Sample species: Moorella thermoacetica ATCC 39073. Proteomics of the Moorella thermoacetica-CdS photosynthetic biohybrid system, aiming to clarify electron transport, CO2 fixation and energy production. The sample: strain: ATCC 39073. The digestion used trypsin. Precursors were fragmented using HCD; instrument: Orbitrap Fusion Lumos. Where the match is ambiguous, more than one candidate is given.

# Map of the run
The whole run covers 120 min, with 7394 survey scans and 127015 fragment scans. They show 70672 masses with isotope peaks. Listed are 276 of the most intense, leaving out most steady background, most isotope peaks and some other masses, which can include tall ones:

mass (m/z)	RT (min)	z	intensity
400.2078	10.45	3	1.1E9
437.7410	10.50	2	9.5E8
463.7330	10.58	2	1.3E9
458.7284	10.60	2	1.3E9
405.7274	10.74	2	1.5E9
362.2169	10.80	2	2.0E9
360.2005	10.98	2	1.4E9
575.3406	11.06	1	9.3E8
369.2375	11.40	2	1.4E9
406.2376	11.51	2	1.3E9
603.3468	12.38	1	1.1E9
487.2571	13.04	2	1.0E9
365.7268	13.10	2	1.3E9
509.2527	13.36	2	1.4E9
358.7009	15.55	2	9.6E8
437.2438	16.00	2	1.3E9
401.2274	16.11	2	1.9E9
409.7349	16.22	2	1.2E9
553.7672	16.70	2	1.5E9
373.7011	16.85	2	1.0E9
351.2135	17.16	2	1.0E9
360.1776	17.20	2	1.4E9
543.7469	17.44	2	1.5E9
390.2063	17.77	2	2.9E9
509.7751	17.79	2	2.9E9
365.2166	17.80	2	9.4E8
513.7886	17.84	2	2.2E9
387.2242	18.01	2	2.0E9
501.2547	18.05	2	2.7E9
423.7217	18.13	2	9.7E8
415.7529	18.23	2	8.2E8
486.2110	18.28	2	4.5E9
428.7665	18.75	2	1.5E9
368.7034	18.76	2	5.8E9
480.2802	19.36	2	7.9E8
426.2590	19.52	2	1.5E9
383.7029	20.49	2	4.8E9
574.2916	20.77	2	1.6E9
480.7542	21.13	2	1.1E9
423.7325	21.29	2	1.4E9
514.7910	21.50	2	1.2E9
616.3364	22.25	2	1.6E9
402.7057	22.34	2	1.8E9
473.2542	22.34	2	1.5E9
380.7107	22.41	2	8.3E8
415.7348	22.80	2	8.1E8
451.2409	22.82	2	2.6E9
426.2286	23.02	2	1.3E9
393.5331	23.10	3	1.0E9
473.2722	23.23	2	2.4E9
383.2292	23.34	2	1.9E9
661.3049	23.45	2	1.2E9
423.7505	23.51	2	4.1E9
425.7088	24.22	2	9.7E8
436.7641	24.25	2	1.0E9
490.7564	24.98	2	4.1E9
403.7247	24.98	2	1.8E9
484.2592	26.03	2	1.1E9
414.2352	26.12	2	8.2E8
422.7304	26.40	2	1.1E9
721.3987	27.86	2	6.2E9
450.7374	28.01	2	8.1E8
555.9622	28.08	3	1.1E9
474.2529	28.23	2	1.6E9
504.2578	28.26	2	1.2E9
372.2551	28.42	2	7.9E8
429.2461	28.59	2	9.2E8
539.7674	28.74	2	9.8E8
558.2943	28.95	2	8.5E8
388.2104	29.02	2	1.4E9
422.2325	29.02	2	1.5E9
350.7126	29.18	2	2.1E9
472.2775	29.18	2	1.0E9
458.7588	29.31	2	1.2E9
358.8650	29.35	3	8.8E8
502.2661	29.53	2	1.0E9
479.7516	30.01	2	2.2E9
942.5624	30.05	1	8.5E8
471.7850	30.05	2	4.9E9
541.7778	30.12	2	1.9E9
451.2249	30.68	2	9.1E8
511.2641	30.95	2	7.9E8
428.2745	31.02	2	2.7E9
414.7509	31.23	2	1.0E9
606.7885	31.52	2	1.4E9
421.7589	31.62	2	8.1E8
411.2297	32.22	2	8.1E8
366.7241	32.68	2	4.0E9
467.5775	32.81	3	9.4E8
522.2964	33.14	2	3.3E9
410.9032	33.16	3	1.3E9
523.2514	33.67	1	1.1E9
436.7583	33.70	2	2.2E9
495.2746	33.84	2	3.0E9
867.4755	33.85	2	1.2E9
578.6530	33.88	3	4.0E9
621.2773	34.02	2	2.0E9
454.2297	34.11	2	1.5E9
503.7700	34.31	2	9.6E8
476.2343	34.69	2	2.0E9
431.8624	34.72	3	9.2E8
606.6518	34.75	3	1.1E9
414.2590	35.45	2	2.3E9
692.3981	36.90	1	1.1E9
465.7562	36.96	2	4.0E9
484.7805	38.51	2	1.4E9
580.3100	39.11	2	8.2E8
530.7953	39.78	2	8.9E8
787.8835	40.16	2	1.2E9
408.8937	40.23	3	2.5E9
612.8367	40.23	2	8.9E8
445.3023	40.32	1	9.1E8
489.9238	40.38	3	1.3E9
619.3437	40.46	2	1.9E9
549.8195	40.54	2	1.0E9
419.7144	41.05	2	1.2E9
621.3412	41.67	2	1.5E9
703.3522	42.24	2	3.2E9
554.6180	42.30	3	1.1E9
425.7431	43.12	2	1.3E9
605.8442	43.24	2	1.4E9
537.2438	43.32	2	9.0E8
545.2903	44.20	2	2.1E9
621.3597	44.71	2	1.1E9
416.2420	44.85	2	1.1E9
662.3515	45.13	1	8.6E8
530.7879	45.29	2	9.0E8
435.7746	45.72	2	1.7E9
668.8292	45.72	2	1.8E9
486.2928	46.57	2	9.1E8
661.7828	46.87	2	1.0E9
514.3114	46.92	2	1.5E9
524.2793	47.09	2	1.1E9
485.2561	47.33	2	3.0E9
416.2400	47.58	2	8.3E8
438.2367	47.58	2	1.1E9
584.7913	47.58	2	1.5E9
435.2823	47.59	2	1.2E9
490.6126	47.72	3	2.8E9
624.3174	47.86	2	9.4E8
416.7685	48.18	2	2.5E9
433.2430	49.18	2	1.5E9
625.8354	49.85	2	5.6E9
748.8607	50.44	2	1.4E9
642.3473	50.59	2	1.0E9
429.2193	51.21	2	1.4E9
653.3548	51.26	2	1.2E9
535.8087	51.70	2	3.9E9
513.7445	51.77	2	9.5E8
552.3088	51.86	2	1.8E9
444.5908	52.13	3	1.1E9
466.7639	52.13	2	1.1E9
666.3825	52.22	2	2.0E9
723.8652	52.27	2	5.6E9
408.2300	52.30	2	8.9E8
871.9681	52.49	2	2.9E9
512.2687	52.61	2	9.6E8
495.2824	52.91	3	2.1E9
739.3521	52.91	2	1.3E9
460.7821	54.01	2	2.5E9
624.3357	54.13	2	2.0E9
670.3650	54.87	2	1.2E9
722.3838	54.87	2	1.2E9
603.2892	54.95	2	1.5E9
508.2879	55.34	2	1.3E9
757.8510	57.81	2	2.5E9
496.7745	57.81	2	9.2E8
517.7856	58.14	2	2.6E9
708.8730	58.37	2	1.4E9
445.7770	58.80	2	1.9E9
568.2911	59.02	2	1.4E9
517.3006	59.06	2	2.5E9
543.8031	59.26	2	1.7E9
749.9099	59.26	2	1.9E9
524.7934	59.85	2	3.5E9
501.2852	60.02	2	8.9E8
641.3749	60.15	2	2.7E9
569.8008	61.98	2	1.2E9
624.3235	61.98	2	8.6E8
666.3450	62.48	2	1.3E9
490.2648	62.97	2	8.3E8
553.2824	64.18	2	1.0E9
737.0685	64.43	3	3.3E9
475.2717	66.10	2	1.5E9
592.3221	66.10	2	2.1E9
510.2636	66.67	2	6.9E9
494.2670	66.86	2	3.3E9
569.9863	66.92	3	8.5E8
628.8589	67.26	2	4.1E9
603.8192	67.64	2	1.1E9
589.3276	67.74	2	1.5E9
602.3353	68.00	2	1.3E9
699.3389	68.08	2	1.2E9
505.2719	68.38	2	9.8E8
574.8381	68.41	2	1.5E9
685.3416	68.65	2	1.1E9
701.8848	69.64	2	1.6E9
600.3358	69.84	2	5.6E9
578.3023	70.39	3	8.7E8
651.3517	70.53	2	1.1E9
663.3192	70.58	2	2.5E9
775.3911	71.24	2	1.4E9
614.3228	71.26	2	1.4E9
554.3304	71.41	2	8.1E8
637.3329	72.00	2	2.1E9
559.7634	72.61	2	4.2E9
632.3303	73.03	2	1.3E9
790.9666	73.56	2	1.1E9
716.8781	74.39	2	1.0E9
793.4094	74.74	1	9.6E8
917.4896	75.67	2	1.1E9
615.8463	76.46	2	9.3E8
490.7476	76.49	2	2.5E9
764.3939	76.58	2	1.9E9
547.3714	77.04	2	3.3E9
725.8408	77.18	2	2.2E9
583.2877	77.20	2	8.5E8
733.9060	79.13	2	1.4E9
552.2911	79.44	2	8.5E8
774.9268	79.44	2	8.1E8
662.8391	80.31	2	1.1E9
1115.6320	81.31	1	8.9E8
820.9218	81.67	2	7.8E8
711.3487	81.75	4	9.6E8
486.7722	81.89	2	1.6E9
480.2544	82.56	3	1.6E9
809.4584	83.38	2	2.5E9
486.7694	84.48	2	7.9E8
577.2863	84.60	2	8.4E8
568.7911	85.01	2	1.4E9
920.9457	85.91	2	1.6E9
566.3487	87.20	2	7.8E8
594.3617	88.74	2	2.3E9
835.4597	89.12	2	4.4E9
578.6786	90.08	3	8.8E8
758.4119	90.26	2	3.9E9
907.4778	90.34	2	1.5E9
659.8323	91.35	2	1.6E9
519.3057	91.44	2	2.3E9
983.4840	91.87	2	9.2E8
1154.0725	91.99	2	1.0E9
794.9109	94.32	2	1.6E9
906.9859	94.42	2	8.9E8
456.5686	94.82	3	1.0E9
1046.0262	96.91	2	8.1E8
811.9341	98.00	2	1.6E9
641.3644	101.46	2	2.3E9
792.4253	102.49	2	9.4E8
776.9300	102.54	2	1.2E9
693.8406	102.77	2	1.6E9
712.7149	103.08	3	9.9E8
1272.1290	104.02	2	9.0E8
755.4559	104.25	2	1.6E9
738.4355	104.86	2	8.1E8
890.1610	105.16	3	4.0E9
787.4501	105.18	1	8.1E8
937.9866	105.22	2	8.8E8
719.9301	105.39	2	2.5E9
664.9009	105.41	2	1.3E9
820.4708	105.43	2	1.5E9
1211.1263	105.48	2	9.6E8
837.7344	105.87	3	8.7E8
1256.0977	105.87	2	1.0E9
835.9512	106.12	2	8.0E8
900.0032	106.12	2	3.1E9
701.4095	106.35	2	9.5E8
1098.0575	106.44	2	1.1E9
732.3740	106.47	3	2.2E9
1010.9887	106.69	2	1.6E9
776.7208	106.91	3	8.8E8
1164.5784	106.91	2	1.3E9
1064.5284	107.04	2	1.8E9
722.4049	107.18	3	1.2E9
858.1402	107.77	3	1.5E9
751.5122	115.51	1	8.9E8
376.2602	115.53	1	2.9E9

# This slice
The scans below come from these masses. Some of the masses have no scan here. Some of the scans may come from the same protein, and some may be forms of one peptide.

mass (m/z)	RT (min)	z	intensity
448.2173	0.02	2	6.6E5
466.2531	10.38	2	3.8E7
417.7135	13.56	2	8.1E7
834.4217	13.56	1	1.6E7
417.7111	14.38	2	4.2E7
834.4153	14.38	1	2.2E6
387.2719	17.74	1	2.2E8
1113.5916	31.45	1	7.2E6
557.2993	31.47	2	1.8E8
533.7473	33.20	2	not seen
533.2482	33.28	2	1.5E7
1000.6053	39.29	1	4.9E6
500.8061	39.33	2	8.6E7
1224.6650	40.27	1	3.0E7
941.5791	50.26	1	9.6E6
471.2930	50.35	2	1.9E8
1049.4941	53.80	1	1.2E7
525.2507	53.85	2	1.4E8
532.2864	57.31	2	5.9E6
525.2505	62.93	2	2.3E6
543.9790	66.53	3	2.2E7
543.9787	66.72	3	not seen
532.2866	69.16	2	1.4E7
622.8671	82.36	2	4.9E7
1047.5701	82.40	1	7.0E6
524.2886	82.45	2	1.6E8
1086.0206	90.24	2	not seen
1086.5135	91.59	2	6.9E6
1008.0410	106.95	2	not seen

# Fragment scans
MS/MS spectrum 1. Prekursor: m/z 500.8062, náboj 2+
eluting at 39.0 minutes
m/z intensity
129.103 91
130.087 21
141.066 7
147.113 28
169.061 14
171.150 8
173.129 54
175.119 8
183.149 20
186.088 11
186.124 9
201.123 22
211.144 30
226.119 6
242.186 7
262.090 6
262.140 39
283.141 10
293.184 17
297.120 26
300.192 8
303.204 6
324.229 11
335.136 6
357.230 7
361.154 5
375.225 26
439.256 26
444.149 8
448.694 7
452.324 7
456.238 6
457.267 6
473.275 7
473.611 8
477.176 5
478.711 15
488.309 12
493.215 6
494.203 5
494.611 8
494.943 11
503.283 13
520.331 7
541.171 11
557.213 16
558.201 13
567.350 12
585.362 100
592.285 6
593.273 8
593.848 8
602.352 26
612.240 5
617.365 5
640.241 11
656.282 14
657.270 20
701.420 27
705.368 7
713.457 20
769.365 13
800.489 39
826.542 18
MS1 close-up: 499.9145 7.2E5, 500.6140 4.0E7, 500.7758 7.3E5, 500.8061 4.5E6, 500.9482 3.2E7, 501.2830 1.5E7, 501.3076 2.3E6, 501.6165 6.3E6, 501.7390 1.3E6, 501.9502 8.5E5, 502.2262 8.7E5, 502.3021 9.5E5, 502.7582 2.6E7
Fragment matches:
- y1, 147.11
- y3, 303.20
- y5, 503.28
- y6, 602.35
- y7, 701.42
- y8, 800.49
- b2, 201.12
- b3, 300.19
- y1-H2O, 129.10
- y1-NH3, 130.09
- a2, 173.13
Candidates:
  SIVVVAEGVK 0.99
From: ATP-dependent 6-phosphofructokinase (pfkA, Q2RHQ0)

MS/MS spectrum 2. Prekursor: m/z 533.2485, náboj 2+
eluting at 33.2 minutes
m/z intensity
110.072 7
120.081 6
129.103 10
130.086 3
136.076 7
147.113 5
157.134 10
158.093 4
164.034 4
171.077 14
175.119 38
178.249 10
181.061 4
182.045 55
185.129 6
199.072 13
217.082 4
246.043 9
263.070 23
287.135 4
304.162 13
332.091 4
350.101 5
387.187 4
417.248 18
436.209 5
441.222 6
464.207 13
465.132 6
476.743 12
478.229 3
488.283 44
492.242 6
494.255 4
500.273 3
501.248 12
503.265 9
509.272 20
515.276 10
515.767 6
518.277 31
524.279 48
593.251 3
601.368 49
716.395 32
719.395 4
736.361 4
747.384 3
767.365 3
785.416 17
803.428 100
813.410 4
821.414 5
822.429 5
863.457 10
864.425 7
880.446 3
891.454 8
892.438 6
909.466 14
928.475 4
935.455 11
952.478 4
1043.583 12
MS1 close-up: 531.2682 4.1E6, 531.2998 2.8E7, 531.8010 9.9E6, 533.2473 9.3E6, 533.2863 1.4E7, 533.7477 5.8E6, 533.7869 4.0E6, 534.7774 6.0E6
Fragment matches:
- y1, 175.12
- y2, 304.16
- y3, 417.25
- y4, 488.28
- y5, 601.37
- y6, 716.40
- y7, 803.43
- b2, 263.07
- b3, 350.10
- b4, 465.13
- y1-NH3, 158.09
- y2-NH3, 287.14
- y7-H2O, 785.42
- b2-CH4SO, 199.07
- b3-H2O, 332.09
- parent-CH4SO^2, 501.25
- internal-LA-CO, 157.13
- internal-LA, 185.13
- internal-SDLA, 387.19
Candidates:
  DM(ox)SDLAIER 0.99
From: ATP-dependent 6-phosphofructokinase (pfkA, Q2RHQ0)

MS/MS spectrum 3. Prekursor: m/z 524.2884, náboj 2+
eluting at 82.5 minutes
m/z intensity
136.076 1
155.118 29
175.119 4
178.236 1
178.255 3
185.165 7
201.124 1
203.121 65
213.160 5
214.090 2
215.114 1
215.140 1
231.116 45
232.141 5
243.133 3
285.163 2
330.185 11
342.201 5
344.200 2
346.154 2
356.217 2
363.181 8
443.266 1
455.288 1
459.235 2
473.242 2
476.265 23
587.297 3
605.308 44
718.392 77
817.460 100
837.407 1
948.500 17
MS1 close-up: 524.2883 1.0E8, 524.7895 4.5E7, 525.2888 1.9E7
Fragment matches:
- y1, 175.12
- y2, 232.14
- y3, 363.18
- y4, 476.27
- y5, 605.31
- y6, 718.39
- y7, 817.46
- y8, 948.50
- b2, 231.12
- b3, 330.19
- b4, 443.27
- y2-NH3, 215.11
- y3-NH3, 346.15
- y4-NH3, 459.24
- y5-H2O, 587.30
- a2, 203.12
- internal-VL-CO, 185.17
- internal-VL, 213.16
- internal-LE-CO, 215.14
- internal-LE, 243.13
- internal-VLE, 342.20
- internal-MVL, 344.20
- internal-LEL, 356.22
- internal-VLEL, 455.29
- internal-MVLE, 473.24
Candidates:
  VMVLELMGR 0.99
From: ATP-dependent 6-phosphofructokinase (pfkA, Q2RHQ0)

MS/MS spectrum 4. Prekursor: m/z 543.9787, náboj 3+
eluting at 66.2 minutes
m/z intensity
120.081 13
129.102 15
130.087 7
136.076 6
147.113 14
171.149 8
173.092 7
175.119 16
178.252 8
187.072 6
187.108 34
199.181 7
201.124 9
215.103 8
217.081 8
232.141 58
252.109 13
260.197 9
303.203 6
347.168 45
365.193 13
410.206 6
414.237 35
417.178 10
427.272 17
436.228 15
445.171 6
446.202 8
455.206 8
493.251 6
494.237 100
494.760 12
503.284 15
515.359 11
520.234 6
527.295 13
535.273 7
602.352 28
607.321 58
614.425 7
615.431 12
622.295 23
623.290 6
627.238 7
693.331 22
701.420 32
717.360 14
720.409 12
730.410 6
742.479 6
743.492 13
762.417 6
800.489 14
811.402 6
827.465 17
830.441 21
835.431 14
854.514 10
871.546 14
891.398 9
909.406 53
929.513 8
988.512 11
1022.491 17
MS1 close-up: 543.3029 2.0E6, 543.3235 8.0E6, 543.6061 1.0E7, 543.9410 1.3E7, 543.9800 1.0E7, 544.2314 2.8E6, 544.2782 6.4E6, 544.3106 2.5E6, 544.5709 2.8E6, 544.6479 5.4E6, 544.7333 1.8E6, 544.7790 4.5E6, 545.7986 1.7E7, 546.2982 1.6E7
Compared with scan 1, the neutral mass is about 629.32 Da heavier. The peaks in common include that scan's y1, y3, y5, y6, y7 and y8. Shifted by that mass: that scan's b2 to 830.44 (b8 here), b3 to 929.51 (b9 here).
Fragment matches:
- y1, 147.11
- y3, 303.20
- y5, 503.28
- y6, 602.35
- y7, 701.42
- y8, 800.49
- b7, 717.36
- b8, 830.44
- b9, 929.51
- y1-H2O, 129.10
- y1-NH3, 130.09
- y4-H2O, 414.24
- a2, 173.09
- F immonium, 120.08
Candidates:
  AEGKPFSIVVVAEGVK 0.90
From: ATP-dependent 6-phosphofructokinase (pfkA, Q2RHQ0)
Likely interfering peptide: GGHLAGEATDILFDGR, 3+, precursor 543.61. Ions: y1 175.12, y2 232.14, b3 252.11, y3 347.17, b4 365.19, b5 436.23, b6 493.25, y4 494.24, y5 607.32, b7 622.30, b8 693.33, y6 720.41, y7 835.43, b10 909.41, b11 1022.49

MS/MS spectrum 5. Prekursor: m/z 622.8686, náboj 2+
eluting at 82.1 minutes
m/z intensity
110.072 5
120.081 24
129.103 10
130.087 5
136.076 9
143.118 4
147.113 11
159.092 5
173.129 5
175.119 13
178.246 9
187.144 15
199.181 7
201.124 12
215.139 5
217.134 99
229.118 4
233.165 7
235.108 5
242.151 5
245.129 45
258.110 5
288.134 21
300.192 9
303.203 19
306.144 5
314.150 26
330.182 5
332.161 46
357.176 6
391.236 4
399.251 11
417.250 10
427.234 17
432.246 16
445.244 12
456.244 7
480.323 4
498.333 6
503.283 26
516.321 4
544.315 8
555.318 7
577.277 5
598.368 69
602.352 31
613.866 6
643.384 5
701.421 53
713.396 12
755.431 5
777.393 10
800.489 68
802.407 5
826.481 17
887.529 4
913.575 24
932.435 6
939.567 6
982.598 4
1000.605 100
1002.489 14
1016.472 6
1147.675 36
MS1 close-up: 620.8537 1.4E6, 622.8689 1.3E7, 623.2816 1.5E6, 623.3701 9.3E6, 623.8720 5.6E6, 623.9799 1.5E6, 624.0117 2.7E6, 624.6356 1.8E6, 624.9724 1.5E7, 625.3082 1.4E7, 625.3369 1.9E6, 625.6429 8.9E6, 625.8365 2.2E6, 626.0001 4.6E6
Against scan 1, the neutral mass is about 244.12 Da heavier. Recurring here: that scan's y1, y3, y5, y6, y7 and y8. Moved by the same mass: that scan's b2 to 445.24 (b4 here), b3 to 544.32 (b5 here).
Fragment matches:
- y1, 147.11
- y3, 303.20
- y4, 432.25
- y5, 503.28
- y6, 602.35
- y7, 701.42
- y8, 800.49
- y9, 913.58
- y10, 1000.61
- y11, 1147.68
- b2, 245.13
- b3, 332.16
- b4, 445.24
- b5, 544.32
- b6, 643.38
- y1-H2O, 129.10
- y1-NH3, 130.09
- y10-H2O, 982.60
- b3-H2O, 314.15
- b4-H2O, 427.23
- a2, 217.13
- a4, 417.25
- a5, 516.32
- parent-H2O^2, 613.87
- internal-SI-CO, 173.13
- internal-SI, 201.12
- internal-FS, 235.11
- internal-AEG, 258.11
- internal-SIV, 300.19
- internal-VAEG, 357.18
- F immonium, 120.08
Candidates:
  PFSIVVVAEGVK 0.99
From: ATP-dependent 6-phosphofructokinase (pfkA, Q2RHQ0)

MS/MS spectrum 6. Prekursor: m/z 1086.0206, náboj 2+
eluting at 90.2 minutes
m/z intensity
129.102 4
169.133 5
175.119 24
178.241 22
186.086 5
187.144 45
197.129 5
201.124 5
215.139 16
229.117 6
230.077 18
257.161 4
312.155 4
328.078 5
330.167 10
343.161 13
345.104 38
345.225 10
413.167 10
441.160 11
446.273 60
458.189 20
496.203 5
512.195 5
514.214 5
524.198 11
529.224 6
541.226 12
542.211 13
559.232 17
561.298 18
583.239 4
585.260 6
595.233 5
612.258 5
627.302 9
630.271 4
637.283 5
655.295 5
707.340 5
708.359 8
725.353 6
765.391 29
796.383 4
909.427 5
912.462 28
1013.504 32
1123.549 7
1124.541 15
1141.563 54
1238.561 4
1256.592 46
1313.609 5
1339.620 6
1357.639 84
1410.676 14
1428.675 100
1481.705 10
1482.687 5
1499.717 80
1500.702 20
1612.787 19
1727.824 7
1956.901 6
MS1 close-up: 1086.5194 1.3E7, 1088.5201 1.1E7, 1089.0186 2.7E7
Fragment matches:
- y1, 175.12
- y3, 345.23
- y4, 446.27
- y5, 561.30
- y7, 765.39
- y8, 912.46
- y9, 1013.50
- y10, 1141.56
- y11, 1256.59
- y12, 1357.64
- y13, 1428.68
- y14, 1499.72
- y15, 1612.79
- y16, 1727.82
- y18, 1956.90
- b2, 215.14
- b3, 330.17
- b5, 559.23
- y2-NH3, 257.16
- y10-H2O, 1123.55
- y10-NH3, 1124.54
- y12-H2O, 1339.62
- y13-H2O, 1410.68
- y14-H2O, 1481.71
- y14-NH3, 1482.69
- b2-H2O, 197.13
- b3-H2O, 312.16
- b5-H2O, 541.23
- b5-NH3, 542.21
- b6-NH3, 655.30
- b7-H2O, 725.35
- b8-H2O, 796.38
- a2, 187.14
- internal-ID-CO, 201.12
- internal-ID, 229.12
- internal-DN, 230.08
- internal-IDN, 343.16
- internal-DND, 345.10
- internal-IDND, 458.19
Candidates:
  TIDNDLAATDQTFGFDTAVR 0.99
From: ATP-dependent 6-phosphofructokinase (pfkA, Q2RHQ0)

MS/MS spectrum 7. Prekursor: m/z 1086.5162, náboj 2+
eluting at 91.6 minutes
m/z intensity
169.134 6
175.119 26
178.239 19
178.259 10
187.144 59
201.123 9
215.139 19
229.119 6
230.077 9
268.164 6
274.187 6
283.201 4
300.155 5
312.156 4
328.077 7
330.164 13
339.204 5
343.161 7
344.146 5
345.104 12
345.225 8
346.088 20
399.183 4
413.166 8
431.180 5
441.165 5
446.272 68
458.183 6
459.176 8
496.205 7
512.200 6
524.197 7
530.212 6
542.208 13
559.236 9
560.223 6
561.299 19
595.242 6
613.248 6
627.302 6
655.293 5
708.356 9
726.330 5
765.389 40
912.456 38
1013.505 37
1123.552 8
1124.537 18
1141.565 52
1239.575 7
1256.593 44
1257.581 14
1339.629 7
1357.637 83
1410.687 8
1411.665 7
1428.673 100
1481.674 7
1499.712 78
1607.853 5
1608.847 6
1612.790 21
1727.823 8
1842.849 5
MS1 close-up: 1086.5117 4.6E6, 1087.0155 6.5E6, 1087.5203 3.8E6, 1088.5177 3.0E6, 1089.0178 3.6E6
Fragment matches:
- y1, 175.12
- y2, 274.19
- y3, 345.23
- y4, 446.27
- y5, 561.30
- y7, 765.39
- y8, 912.46
- y9, 1013.51
- y10, 1141.57
- y11, 1256.59
- y12, 1357.64
- y13, 1428.67
- y14, 1499.71
- y15, 1612.79
- y16, 1727.82
- b2, 215.14
- b3, 330.16
- b5, 559.24
- y10-H2O, 1123.55
- y10-NH3, 1124.54
- y11-NH3, 1239.58
- y12-H2O, 1339.63
- b3-H2O, 312.16
- b5-NH3, 542.21
- b6-NH3, 655.29
- b7-NH3, 726.33
- a2, 187.14
- internal-ID-CO, 201.12
- internal-ID, 229.12
- internal-DN, 230.08
- internal-DLA, 300.16
- internal-IDN, 343.16
- internal-DND, 345.10
Candidates:
  TIDNDLAATDQTFGFDTAVR picked at isotope +1 0.50
  TIDN(deam)DLAATDQTFGFDTAVR 0.35
Either deamidation, or the instrument picked a heavier isotope.
From: ATP-dependent 6-phosphofructokinase (pfkA, Q2RHQ0)

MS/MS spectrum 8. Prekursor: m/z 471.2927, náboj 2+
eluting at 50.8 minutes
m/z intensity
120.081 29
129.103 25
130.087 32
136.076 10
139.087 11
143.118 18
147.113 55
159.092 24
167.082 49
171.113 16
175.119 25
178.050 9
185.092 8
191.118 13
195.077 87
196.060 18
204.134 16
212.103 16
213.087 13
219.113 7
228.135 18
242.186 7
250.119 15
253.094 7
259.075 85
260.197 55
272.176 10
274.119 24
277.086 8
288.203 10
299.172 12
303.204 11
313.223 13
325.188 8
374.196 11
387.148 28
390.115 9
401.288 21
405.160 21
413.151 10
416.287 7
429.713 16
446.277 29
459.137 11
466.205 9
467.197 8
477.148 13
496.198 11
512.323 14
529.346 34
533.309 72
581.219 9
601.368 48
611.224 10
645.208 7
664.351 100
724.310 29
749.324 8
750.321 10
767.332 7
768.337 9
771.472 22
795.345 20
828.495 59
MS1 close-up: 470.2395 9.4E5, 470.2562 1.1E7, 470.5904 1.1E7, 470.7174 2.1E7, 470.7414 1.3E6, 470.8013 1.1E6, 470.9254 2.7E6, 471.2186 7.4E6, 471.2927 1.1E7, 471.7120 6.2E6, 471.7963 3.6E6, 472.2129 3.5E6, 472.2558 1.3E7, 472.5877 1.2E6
Fragment matches:
- y1, 147.11
- y2, 204.13
- y3, 303.20
- y4, 416.29
- y6, 601.37
- y8, 771.47
- y9, 828.50
- b2, 171.11
- b3, 228.14
- y1-H2O, 129.10
- y1-NH3, 130.09
- a2, 143.12
- internal-IGQ, 299.17
Candidates:
  LGGIGQLVGK 0.99
From: ATP-dependent 6-phosphofructokinase (pfkA, Q2RHQ0)
Likely interfering peptide: NVHDVDSLQLIR, 3+, precursor 470.26. Ions: y1 175.12, y2 288.20, y3 401.29, b4 466.21, y4 529.35, b7 767.33

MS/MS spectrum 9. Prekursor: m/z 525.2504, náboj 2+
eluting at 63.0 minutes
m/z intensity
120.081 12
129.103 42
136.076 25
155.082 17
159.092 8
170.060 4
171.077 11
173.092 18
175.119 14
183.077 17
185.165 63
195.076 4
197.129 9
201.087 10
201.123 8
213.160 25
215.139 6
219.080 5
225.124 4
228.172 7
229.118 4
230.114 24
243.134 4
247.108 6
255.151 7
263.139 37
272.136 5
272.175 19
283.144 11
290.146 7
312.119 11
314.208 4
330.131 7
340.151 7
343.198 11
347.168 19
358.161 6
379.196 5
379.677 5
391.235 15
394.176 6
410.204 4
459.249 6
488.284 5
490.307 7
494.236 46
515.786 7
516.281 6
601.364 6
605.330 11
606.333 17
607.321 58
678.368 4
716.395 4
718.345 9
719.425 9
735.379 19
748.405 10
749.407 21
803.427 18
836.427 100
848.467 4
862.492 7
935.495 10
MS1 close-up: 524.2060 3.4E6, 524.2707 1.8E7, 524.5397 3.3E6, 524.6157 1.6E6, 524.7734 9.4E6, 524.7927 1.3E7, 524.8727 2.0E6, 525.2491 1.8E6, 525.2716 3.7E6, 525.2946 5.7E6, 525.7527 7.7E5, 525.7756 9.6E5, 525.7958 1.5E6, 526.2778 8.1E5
Relative to scan 2, this peptide measures about 16.00 Da lighter. The peaks in common include that scan's y1, y4, y5, y6 and y7.
Fragment matches:
- y1, 175.12
- y4, 488.28
- y5, 601.36
- y6, 716.40
- y7, 803.43
- a2, 219.08
Candidates:
  DMSDLAIER 0.90
From: ATP-dependent 6-phosphofructokinase (pfkA, Q2RHQ0)
Likely interfering peptide: LVTQLFGDR, 2+, precursor 524.79. Ions: b2 213.16, y2 290.15, b3 314.21, y3 347.17, y4 494.24, y5 607.32, y6 735.38, y7 836.43, y8 935.50

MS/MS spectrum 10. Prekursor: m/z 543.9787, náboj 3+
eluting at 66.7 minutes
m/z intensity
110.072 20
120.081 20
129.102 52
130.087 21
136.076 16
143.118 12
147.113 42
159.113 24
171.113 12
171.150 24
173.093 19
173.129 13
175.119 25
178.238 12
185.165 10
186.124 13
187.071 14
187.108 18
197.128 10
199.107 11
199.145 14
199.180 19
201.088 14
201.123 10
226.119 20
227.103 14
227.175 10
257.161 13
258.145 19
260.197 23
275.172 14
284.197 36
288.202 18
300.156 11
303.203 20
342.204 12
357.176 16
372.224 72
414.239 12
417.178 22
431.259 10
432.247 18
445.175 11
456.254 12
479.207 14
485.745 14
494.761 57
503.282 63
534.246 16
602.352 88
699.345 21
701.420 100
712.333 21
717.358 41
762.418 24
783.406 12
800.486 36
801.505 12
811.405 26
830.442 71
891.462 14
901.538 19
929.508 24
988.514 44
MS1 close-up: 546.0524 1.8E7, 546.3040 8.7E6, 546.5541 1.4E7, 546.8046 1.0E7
Same precursor as scan 4 and at about the same time. The peaks in common include scan 4's b8, b9, y1, y3, y5, y6, y7 and y8.
Fragment matches:
- y1, 147.11
- y3, 303.20
- y4, 432.25
- y5, 503.28
- y6, 602.35
- y7, 701.42
- y8, 800.49
- b2, 201.09
- b7, 717.36
- b8, 830.44
- b9, 929.51
- y1-H2O, 129.10
- y1-NH3, 130.09
- y4-H2O, 414.24
- b7-H2O, 699.35
- b9-H2O^2, 456.25
- a2, 173.09
- internal-VA-CO, 143.12
- internal-VA, 171.11
- internal-VV-CO, 171.15
- internal-SI-CO, 173.13
- internal-GK, 186.12
- internal-EG, 187.07
- internal-VV, 199.15
- internal-SI, 201.12
- internal-VAE, 300.16
- internal-VAEG, 357.18
- F immonium, 120.08
Candidates:
  AEGKPFSIVVVAEGVK 0.99
From: ATP-dependent 6-phosphofructokinase (pfkA, Q2RHQ0)

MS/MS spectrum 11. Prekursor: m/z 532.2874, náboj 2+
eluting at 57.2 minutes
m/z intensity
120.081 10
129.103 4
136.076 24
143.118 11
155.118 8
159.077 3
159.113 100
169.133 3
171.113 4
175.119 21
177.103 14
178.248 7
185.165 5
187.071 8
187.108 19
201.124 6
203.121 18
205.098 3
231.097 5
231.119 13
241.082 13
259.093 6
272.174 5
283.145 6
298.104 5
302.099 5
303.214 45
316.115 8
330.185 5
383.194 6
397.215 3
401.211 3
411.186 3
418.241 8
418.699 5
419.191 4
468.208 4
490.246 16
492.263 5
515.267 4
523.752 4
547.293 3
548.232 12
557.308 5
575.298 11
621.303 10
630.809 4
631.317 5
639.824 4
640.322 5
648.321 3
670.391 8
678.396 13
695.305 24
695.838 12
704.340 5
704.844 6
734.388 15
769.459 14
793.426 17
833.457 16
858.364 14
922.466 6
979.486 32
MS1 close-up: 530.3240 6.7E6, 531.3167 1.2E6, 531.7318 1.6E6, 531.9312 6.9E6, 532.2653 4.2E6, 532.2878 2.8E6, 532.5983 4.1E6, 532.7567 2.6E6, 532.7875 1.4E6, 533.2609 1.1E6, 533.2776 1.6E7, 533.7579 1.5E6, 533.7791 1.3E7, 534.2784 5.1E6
Compared with scan 3, this peptide measures about 16.00 Da heavier. Shared peaks include scan 3's b2, b3 and y1. Shifted by that mass: that scan's y4 to 492.26, y5 to 621.30, y6 to 734.39, y7 to 833.46.
Fragment matches:
- y1, 175.12
- y4, 492.26
- y5, 621.30
- y6, 734.39
- y7, 833.46
- b2, 231.12
- b3, 330.19
- y5-CH4SO, 557.31
- y6-CH4SO, 670.39
- y7-CH4SO, 769.46
- a2, 203.12
Candidates:
  VMVLELM(ox)GR 0.90
From: ATP-dependent 6-phosphofructokinase (pfkA, Q2RHQ0)
Likely interfering peptide: GFYFEEDR, 2+, precursor 531.73. Ions: b2 205.10, y3 419.19, y4 548.23, y5 695.31, y6 858.36

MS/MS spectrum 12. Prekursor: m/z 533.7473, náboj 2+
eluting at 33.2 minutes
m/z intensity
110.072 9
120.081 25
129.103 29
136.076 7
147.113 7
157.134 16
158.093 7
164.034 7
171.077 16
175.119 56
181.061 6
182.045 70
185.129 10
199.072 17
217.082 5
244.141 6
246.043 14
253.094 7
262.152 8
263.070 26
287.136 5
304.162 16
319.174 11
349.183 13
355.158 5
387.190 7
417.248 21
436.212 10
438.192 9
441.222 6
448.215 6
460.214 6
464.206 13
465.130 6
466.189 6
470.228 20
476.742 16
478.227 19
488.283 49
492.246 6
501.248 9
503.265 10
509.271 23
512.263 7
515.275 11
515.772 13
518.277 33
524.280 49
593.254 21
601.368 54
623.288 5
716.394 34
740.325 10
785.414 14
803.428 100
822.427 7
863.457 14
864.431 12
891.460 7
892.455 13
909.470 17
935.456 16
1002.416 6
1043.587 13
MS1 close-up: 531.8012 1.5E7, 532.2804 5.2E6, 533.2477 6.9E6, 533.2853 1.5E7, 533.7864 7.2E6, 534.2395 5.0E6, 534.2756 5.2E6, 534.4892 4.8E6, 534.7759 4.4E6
Fragment matches:
- y1, 175.12
- y2, 304.16
- y3, 417.25
- y4, 488.28
- y5, 601.37
- y6, 716.39
- y7, 803.43
- b2, 263.07
- b4, 465.13
- y1-NH3, 158.09
- y2-NH3, 287.14
- y7-H2O, 785.41
- b2-CH4SO, 199.07
- parent-CH4SO^2, 501.25
- internal-SDLA, 387.19
Candidates:
  DM(ox)SDLAIER picked at isotope +1 0.99
From: ATP-dependent 6-phosphofructokinase (pfkA, Q2RHQ0)

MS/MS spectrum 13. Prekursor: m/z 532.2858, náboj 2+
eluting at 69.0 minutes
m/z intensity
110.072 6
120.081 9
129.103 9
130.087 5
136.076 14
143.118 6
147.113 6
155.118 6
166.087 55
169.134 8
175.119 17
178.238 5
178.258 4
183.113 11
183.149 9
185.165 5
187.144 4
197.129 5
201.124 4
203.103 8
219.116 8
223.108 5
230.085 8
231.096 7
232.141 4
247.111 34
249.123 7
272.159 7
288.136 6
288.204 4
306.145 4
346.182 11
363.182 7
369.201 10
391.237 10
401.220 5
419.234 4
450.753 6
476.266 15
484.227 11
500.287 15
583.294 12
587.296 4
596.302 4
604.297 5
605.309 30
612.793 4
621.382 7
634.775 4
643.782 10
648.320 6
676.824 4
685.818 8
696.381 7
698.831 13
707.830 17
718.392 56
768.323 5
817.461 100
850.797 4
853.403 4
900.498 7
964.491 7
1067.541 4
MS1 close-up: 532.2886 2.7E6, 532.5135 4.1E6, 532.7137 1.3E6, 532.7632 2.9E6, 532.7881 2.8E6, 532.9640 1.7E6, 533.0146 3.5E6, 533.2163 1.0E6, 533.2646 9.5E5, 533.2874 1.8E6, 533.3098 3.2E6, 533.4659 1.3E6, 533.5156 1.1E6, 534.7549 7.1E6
Relative to scan 3, the neutral mass is about 15.99 Da heavier. Shared peaks include scan 3's y1, y2, y3, y4, y5, y6 and y7. Moved by the same mass: scan 3's b2 to 247.11, b3 to 346.18, y8 to 964.49.
Fragment matches:
- y1, 175.12
- y2, 232.14
- y3, 363.18
- y4, 476.27
- y5, 605.31
- y6, 718.39
- y7, 817.46
- y8, 964.49
- b2, 247.11
- b3, 346.18
- y5-H2O, 587.30
- y8-CH4SO, 900.50
- b2-CH4SO, 183.11
- a2, 219.12
- parent-CH4SO^2, 500.29
Candidates:
  VM(ox)VLELMGR 0.99
From: ATP-dependent 6-phosphofructokinase (pfkA, Q2RHQ0)

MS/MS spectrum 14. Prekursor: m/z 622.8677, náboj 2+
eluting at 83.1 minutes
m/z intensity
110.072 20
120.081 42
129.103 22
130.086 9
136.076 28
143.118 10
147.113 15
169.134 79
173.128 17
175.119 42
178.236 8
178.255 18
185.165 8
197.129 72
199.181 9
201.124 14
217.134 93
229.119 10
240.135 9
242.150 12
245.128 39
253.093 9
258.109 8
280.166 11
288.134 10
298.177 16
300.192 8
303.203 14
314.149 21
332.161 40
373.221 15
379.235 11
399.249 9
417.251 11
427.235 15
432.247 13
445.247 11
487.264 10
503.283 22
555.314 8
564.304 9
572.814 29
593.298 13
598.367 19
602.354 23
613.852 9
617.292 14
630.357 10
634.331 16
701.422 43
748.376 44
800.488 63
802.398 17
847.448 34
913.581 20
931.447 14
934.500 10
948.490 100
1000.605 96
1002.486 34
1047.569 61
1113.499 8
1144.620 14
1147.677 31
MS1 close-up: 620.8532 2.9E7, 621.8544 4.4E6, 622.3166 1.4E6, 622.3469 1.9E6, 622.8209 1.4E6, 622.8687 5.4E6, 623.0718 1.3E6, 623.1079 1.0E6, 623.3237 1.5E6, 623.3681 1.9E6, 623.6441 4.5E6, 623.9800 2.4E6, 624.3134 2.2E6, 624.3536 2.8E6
The same precursor as scan 5. The peaks in common include scan 5's y4, y5, y6, y7, y8, y9, y10 and y11.
Fragment matches:
- y1, 147.11
- y3, 303.20
- y4, 432.25
- y5, 503.28
- y6, 602.35
- y7, 701.42
- y8, 800.49
- y9, 913.58
- y10, 1000.61
- y11, 1147.68
- b2, 245.13
- b3, 332.16
- b4, 445.25
- y1-H2O, 129.10
- y1-NH3, 130.09
- b3-H2O, 314.15
- b4-H2O, 427.24
- a2, 217.13
- a4, 417.25
- internal-AEG, 258.11
- internal-SIV, 300.19
- F immonium, 120.08
Candidates:
  PFSIVVVAEGVK 0.99
From: ATP-dependent 6-phosphofructokinase (pfkA, Q2RHQ0)

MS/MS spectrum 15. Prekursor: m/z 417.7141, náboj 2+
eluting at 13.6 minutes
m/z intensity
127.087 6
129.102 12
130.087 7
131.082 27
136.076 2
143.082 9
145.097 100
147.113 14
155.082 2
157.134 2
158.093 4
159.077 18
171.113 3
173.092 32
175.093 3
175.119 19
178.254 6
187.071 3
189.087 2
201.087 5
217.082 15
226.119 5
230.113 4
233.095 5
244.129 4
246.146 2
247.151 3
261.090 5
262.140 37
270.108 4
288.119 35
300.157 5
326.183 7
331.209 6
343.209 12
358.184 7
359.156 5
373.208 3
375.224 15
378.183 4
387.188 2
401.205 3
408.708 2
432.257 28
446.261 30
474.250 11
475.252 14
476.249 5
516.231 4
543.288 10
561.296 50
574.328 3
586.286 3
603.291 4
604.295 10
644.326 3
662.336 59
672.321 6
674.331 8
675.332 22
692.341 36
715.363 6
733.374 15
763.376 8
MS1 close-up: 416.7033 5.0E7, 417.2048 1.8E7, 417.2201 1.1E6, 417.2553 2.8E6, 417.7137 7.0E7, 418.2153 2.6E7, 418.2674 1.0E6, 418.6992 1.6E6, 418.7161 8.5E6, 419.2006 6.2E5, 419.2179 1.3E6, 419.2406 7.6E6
Fragment matches:
- y1, 147.11
- y2, 262.14
- y3, 375.22
- y4, 446.26
- y6, 662.34
- y7, 733.37
- b2, 173.09
- y1-H2O, 129.10
- y1-NH3, 130.09
- y2-H2O, 244.13
- y6-H2O, 644.33
- y7-H2O, 715.36
- y7-H2O^2, 358.18
- b2-H2O, 155.08
- a2, 145.10
- a3, 246.15
- parent-H2O^2, 408.71
- internal-DA, 187.07
- internal-TD-CO, 189.09
- internal-TD, 217.08
- internal-ATD-H2O, 270.11
- internal-ATD, 288.12
- internal-DAL, 300.16
- internal-TDAL, 401.21
Candidates:
  TATDALDK 0.99
From: ATP-dependent 6-phosphofructokinase (pfkA, Q2RHQ0)
Likely interfering peptide: SAAEMPAR, 2+, precursor 416.70. Ions: b2 159.08, y1 175.12, b3 230.11, y3 343.21, b4 359.16, y4 474.25, y5 603.29, y6 674.33

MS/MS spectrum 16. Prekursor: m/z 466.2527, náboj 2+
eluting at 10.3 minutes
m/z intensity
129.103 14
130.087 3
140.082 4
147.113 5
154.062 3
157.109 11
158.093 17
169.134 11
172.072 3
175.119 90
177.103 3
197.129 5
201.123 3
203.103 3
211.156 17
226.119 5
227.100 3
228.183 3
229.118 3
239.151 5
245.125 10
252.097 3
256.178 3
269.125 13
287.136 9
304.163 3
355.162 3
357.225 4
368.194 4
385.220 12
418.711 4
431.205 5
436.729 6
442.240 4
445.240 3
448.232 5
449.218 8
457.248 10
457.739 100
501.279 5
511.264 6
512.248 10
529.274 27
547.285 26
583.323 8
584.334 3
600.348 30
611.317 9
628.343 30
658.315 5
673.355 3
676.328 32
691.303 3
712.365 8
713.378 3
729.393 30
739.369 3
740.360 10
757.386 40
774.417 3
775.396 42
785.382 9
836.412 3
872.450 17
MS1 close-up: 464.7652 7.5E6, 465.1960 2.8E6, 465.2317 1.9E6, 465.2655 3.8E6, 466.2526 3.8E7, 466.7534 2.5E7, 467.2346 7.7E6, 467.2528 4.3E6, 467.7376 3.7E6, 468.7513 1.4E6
Fragment matches:
- y1, 175.12
- y2, 304.16
- y5, 547.29
- y6, 676.33
- y7, 775.40
- b2, 256.18
- b3, 385.22
- b4, 442.24
- b5, 529.27
- b6, 628.34
- b7, 757.39
- y1-H2O, 157.11
- y1-NH3, 158.09
- y2-NH3, 287.14
- y6-H2O, 658.32
- b2-NH3, 239.15
- b3-NH3, 368.19
- b5-H2O, 511.26
- b5-NH3, 512.25
- b6-NH3, 611.32
- b7-H2O, 739.37
- b7-NH3, 740.36
- a2, 228.18
- a3, 357.23
- a5, 501.28
- a6, 600.35
- a7, 729.39
- parent-H2O^2, 457.25
- parent-NH3^2, 457.74
- internal-VE-CO, 201.12
- internal-VE, 229.12
Candidates:
  RVEGSVER 0.99
From: ATP-dependent 6-phosphofructokinase (pfkA, Q2RHQ0)

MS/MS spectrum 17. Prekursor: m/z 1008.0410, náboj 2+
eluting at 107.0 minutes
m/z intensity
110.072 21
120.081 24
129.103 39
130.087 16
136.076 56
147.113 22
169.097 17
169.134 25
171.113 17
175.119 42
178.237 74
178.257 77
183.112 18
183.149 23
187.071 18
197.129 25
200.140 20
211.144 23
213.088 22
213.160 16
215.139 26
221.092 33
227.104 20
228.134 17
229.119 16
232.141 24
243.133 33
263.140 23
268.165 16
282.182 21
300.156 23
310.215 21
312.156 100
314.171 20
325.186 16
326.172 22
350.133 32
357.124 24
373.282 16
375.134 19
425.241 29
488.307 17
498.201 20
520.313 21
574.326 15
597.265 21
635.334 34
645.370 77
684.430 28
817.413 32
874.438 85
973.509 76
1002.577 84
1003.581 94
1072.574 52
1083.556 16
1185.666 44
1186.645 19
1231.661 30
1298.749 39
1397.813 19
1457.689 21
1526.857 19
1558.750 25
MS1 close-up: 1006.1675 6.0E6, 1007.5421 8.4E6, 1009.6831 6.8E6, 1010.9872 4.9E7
Fragment matches:
- y1, 175.12
- y7, 645.37
- y9, 817.41
- y10, 874.44
- y11, 973.51
- y12, 1072.57
- y13, 1185.67
- y14, 1298.75
- y15, 1397.81
- y16, 1526.86
- b3, 375.13
- b3-H2O, 357.12
Candidates:
  EMNIEVLLVVGGDGTLAGAR picked at isotope +1 0.99
From: ATP-dependent 6-phosphofructokinase (pfkA, Q2RHQ0)

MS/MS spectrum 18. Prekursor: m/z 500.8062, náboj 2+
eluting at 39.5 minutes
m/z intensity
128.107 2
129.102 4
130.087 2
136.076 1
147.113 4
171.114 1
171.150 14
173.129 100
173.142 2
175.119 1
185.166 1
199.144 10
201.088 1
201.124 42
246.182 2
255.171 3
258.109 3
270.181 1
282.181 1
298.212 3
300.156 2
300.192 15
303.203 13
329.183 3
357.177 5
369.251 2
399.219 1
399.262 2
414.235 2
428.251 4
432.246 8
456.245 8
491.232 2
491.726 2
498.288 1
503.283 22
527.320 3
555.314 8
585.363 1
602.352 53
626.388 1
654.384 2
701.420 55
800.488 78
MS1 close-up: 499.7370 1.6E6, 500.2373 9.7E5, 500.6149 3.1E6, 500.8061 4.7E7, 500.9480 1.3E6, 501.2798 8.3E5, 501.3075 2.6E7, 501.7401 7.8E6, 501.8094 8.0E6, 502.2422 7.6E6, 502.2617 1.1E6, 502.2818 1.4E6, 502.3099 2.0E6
Same precursor as scan 1 and at about the same time. Shared peaks include scan 1's b2, b3, y1, y3, y5, y6, y7 and y8.
Fragment matches:
- y1, 147.11
- y2, 246.18
- y3, 303.20
- y4, 432.25
- y5, 503.28
- y6, 602.35
- y7, 701.42
- y8, 800.49
- b2, 201.12
- b3, 300.19
- b4, 399.26
- y1-H2O, 129.10
- y1-NH3, 130.09
- y4-H2O, 414.24
- b3-H2O, 282.18
- a2, 173.13
- internal-VA, 171.11
- internal-VV-CO, 171.15
- internal-VV, 199.14
- internal-AE, 201.09
- internal-AEG, 258.11
- internal-VVA, 270.18
- internal-VVV, 298.21
- internal-VAE, 300.16
- internal-VAEG, 357.18
- internal-VVVA, 369.25
Candidates:
  SIVVVAEGVK 0.99
From: ATP-dependent 6-phosphofructokinase (pfkA, Q2RHQ0)

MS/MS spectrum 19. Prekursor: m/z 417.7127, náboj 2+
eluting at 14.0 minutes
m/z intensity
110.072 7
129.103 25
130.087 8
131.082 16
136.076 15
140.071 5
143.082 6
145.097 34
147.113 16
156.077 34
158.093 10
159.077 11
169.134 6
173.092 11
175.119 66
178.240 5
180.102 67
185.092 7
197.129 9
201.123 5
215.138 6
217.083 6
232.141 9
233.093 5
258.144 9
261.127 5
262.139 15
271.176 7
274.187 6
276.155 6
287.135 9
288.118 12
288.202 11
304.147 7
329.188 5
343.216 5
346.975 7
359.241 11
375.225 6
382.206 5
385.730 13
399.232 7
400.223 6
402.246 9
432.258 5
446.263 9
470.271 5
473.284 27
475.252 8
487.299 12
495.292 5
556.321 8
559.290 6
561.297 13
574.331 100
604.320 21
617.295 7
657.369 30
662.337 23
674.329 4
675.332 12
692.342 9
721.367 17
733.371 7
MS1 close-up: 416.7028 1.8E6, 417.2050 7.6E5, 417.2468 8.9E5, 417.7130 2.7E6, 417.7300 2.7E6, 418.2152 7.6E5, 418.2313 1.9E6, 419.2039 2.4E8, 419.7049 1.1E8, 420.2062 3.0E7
Same precursor as scan 15 and at about the same time. Recurring here: scan 15's b2, y1, y2, y3, y4, y6 and y7.
Fragment matches:
- y1, 147.11
- y2, 262.14
- y3, 375.23
- y4, 446.26
- y6, 662.34
- y7, 733.37
- b2, 173.09
- y1-H2O, 129.10
- y1-NH3, 130.09
- a2, 145.10
Candidates:
  TATDALDK 0.99
From: ATP-dependent 6-phosphofructokinase (pfkA, Q2RHQ0)
Likely interfering peptide: LM(ox)SQALR, 2+, precursor 417.73. Ions: y1 175.12, b2 261.13, y2 288.20, y3 359.24, y4 487.30, y5 574.33, y6 721.37

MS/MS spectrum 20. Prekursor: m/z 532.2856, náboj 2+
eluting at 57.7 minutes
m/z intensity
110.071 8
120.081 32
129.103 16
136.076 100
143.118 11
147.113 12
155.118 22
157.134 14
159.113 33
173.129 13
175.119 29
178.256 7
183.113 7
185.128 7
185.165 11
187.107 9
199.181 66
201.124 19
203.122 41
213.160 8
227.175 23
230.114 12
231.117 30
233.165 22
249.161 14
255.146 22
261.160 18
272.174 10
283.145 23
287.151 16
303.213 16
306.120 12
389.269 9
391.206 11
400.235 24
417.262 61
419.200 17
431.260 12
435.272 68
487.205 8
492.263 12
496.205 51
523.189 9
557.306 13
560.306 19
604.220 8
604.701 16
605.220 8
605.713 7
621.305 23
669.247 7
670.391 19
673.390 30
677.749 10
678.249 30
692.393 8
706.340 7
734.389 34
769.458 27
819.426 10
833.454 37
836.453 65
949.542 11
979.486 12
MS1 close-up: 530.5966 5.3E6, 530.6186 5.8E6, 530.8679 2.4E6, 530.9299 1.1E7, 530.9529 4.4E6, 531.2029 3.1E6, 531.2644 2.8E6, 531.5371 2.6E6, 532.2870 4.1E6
Same precursor as scan 11. Recurring here: scan 11's b2, y1, y4, y5, y6 and y7.
Fragment matches:
- y1, 175.12
- y4, 492.26
- y5, 621.31
- y6, 734.39
- y7, 833.45
- b2, 231.12
- y5-CH4SO, 557.31
- y6-CH4SO, 670.39
- y7-CH4SO, 769.46
- a2, 203.12
Candidates:
  VMVLELM(ox)GR 0.99
From: ATP-dependent 6-phosphofructokinase (pfkA, Q2RHQ0)

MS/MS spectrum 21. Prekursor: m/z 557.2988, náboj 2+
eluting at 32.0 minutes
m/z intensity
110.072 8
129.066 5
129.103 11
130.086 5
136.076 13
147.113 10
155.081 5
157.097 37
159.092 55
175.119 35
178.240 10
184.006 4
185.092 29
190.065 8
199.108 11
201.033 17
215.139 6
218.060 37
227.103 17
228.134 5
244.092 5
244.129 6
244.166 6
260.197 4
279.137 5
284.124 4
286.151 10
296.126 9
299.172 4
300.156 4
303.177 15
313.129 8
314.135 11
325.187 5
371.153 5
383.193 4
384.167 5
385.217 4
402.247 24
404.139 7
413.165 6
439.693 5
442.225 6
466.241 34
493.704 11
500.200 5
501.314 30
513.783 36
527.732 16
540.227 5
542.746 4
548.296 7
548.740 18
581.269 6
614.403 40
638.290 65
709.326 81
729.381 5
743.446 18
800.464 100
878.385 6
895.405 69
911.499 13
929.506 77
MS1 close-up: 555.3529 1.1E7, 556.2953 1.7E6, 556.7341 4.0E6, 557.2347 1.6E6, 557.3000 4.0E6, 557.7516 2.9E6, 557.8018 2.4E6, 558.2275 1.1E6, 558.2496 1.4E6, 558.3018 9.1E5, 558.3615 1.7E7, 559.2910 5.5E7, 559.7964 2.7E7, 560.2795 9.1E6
Fragment matches:
- y1, 175.12
- y2, 303.18
- y3, 402.25
- y4, 501.31
- y5, 614.40
- y6, 743.45
- y7, 800.46
- y8, 929.51
- y9^2, 513.78
- b2, 185.09
- b3, 314.14
- b4, 371.15
- b5, 500.20
- y2-NH3, 286.15
- y3-NH3, 385.22
- y8-H2O, 911.50
- b3-H2O, 296.13
- a2, 157.10
- parent-H2O^2, 548.30
- internal-PE-CO, 199.11
- internal-PE, 227.10
- internal-VQ, 228.13
- internal-PEG, 284.12
- internal-GEL, 300.16
- internal-PEGE, 413.17
Candidates:
  SPEGELVVQR 0.99
From: ATP-dependent 6-phosphofructokinase (pfkA, Q2RHQ0)
Likely interfering peptide: GC(cam)WAGDYQR, 2+, precursor 556.73. Ions: b2 218.06, b3 404.14, y3 466.24, y4 581.27, y5 638.29, y6 709.33, y7 895.41

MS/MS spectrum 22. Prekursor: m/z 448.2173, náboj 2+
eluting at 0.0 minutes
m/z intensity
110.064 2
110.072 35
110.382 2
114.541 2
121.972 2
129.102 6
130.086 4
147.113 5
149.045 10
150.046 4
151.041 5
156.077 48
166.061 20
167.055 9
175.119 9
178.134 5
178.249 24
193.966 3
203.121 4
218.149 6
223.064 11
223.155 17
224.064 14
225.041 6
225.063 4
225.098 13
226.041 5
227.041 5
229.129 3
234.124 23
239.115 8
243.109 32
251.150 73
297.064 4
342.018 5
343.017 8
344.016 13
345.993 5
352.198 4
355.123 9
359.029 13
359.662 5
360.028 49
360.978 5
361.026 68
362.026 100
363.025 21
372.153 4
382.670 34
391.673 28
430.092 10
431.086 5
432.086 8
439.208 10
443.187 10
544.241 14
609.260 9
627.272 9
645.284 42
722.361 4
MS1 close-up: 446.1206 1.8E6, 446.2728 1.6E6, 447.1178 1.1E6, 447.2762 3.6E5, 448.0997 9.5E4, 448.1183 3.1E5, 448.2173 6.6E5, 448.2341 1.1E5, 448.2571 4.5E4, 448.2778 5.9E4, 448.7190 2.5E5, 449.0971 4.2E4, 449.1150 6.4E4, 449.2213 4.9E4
Fragment matches:
- y1, 156.08
- y2, 243.11
- y3, 372.15
- y4, 443.19
- y5, 544.24
- y6, 645.28
- y7^2, 391.67
- b2, 251.15
- b3, 352.20
- y2-H2O, 225.10
- y6-H2O, 627.27
- y7-H2O^2, 382.67
- a2, 223.16
- parent-H2O^2, 439.21
- internal-HT, 239.12
- H immonium, 110.07
Candidates:
  LHTTAESH 0.99
From: ATP-dependent 6-phosphofructokinase (pfkA, Q2RHQ0)

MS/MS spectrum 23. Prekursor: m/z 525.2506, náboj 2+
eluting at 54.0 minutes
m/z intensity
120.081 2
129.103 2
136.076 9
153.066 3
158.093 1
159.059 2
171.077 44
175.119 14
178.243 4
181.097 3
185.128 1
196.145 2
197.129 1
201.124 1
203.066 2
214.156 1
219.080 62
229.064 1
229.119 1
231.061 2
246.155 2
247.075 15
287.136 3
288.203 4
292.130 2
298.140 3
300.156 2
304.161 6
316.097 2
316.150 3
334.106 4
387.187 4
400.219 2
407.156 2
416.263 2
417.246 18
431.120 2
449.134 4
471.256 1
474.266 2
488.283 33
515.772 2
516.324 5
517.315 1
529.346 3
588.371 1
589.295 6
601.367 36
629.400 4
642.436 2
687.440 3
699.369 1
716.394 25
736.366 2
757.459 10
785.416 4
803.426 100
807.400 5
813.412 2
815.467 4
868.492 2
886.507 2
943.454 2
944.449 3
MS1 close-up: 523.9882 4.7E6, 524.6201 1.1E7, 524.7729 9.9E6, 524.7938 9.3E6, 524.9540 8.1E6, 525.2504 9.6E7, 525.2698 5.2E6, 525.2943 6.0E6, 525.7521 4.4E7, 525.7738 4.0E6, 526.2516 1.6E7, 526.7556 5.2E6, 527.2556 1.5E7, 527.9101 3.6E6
Same precursor as scan 9, but 9 min earlier. Recurring here: scan 9's y1, y4, y5, y6 and y7.
Fragment matches:
- y1, 175.12
- y2, 304.16
- y3, 417.25
- y4, 488.28
- y5, 601.37
- y6, 716.39
- y7, 803.43
- b2, 247.08
- b3, 334.11
- b4, 449.13
- y1-NH3, 158.09
- y2-NH3, 287.14
- y3-NH3, 400.22
- y4-NH3, 471.26
- y6-NH3, 699.37
- y7-H2O, 785.42
- b2-H2O, 229.06
- b3-H2O, 316.10
- b4-H2O, 431.12
- a2, 219.08
- internal-LA, 185.13
- internal-DL-CO, 201.12
- internal-SD, 203.07
- internal-DL, 229.12
- internal-SDL-H2O, 298.14
- internal-DLA, 300.16
- internal-SDL, 316.15
- internal-SDLA, 387.19
Candidates:
  DMSDLAIER 0.99
From: ATP-dependent 6-phosphofructokinase (pfkA, Q2RHQ0)
Likely interfering peptide: YQDILAVAR, 2+, precursor 524.79. Ions: y2 246.16, b2 292.13, b3 407.16, y4 416.26, y5 529.35, y7 757.46

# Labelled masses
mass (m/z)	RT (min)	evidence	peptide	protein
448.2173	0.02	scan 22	LHTTAESH	pfkA
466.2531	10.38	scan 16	RVEGSVER	pfkA
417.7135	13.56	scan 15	TATDALDK	pfkA
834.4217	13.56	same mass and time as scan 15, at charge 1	TATDALDK	pfkA
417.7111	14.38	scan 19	TATDALDK	pfkA
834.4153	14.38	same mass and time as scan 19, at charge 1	TATDALDK	pfkA
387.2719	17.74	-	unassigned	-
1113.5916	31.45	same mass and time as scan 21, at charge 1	SPEGELVVQR	pfkA
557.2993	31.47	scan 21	SPEGELVVQR	pfkA
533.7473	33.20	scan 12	DM(ox)SDLAIER picked at isotope +1	pfkA
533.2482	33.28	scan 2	DM(ox)SDLAIER	pfkA
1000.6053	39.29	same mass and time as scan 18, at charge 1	SIVVVAEGVK	pfkA
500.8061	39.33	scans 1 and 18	SIVVVAEGVK	pfkA
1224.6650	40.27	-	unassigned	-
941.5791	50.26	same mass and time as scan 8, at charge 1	LGGIGQLVGK	pfkA
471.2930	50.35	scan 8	LGGIGQLVGK	pfkA
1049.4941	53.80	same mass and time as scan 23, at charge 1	DMSDLAIER	pfkA
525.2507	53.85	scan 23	DMSDLAIER	pfkA
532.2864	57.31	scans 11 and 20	VMVLELM(ox)GR	pfkA
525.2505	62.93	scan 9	DMSDLAIER	pfkA
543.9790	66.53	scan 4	AEGKPFSIVVVAEGVK	pfkA
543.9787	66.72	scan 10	AEGKPFSIVVVAEGVK	pfkA
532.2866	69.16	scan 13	VM(ox)VLELMGR	pfkA
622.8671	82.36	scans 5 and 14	PFSIVVVAEGVK	pfkA
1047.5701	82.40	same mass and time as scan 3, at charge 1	VMVLELMGR	pfkA
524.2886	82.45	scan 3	VMVLELMGR	pfkA
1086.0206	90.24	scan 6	TIDNDLAATDQTFGFDTAVR	pfkA
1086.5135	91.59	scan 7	TIDNDLAATDQTFGFDTAVR picked at isotope +1 (uncertain)	pfkA
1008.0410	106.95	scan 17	EMNIEVLLVVGGDGTLAGAR picked at isotope +1	pfkA

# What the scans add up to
- Scans 1, 2, 3, 4, 5, 6, 7, 8, 9, 10, 11, 12, 13, 14, 15, 16, 17, 18, 19, 20, 21, 22 and 23: 12 peptides of ATP-dependent 6-phosphofructokinase (pfkA, Q2RHQ0). These scans cover residues 92-100, 103-122, 137-172, 175-183, 222-255 and 258-267 of its 360 residues.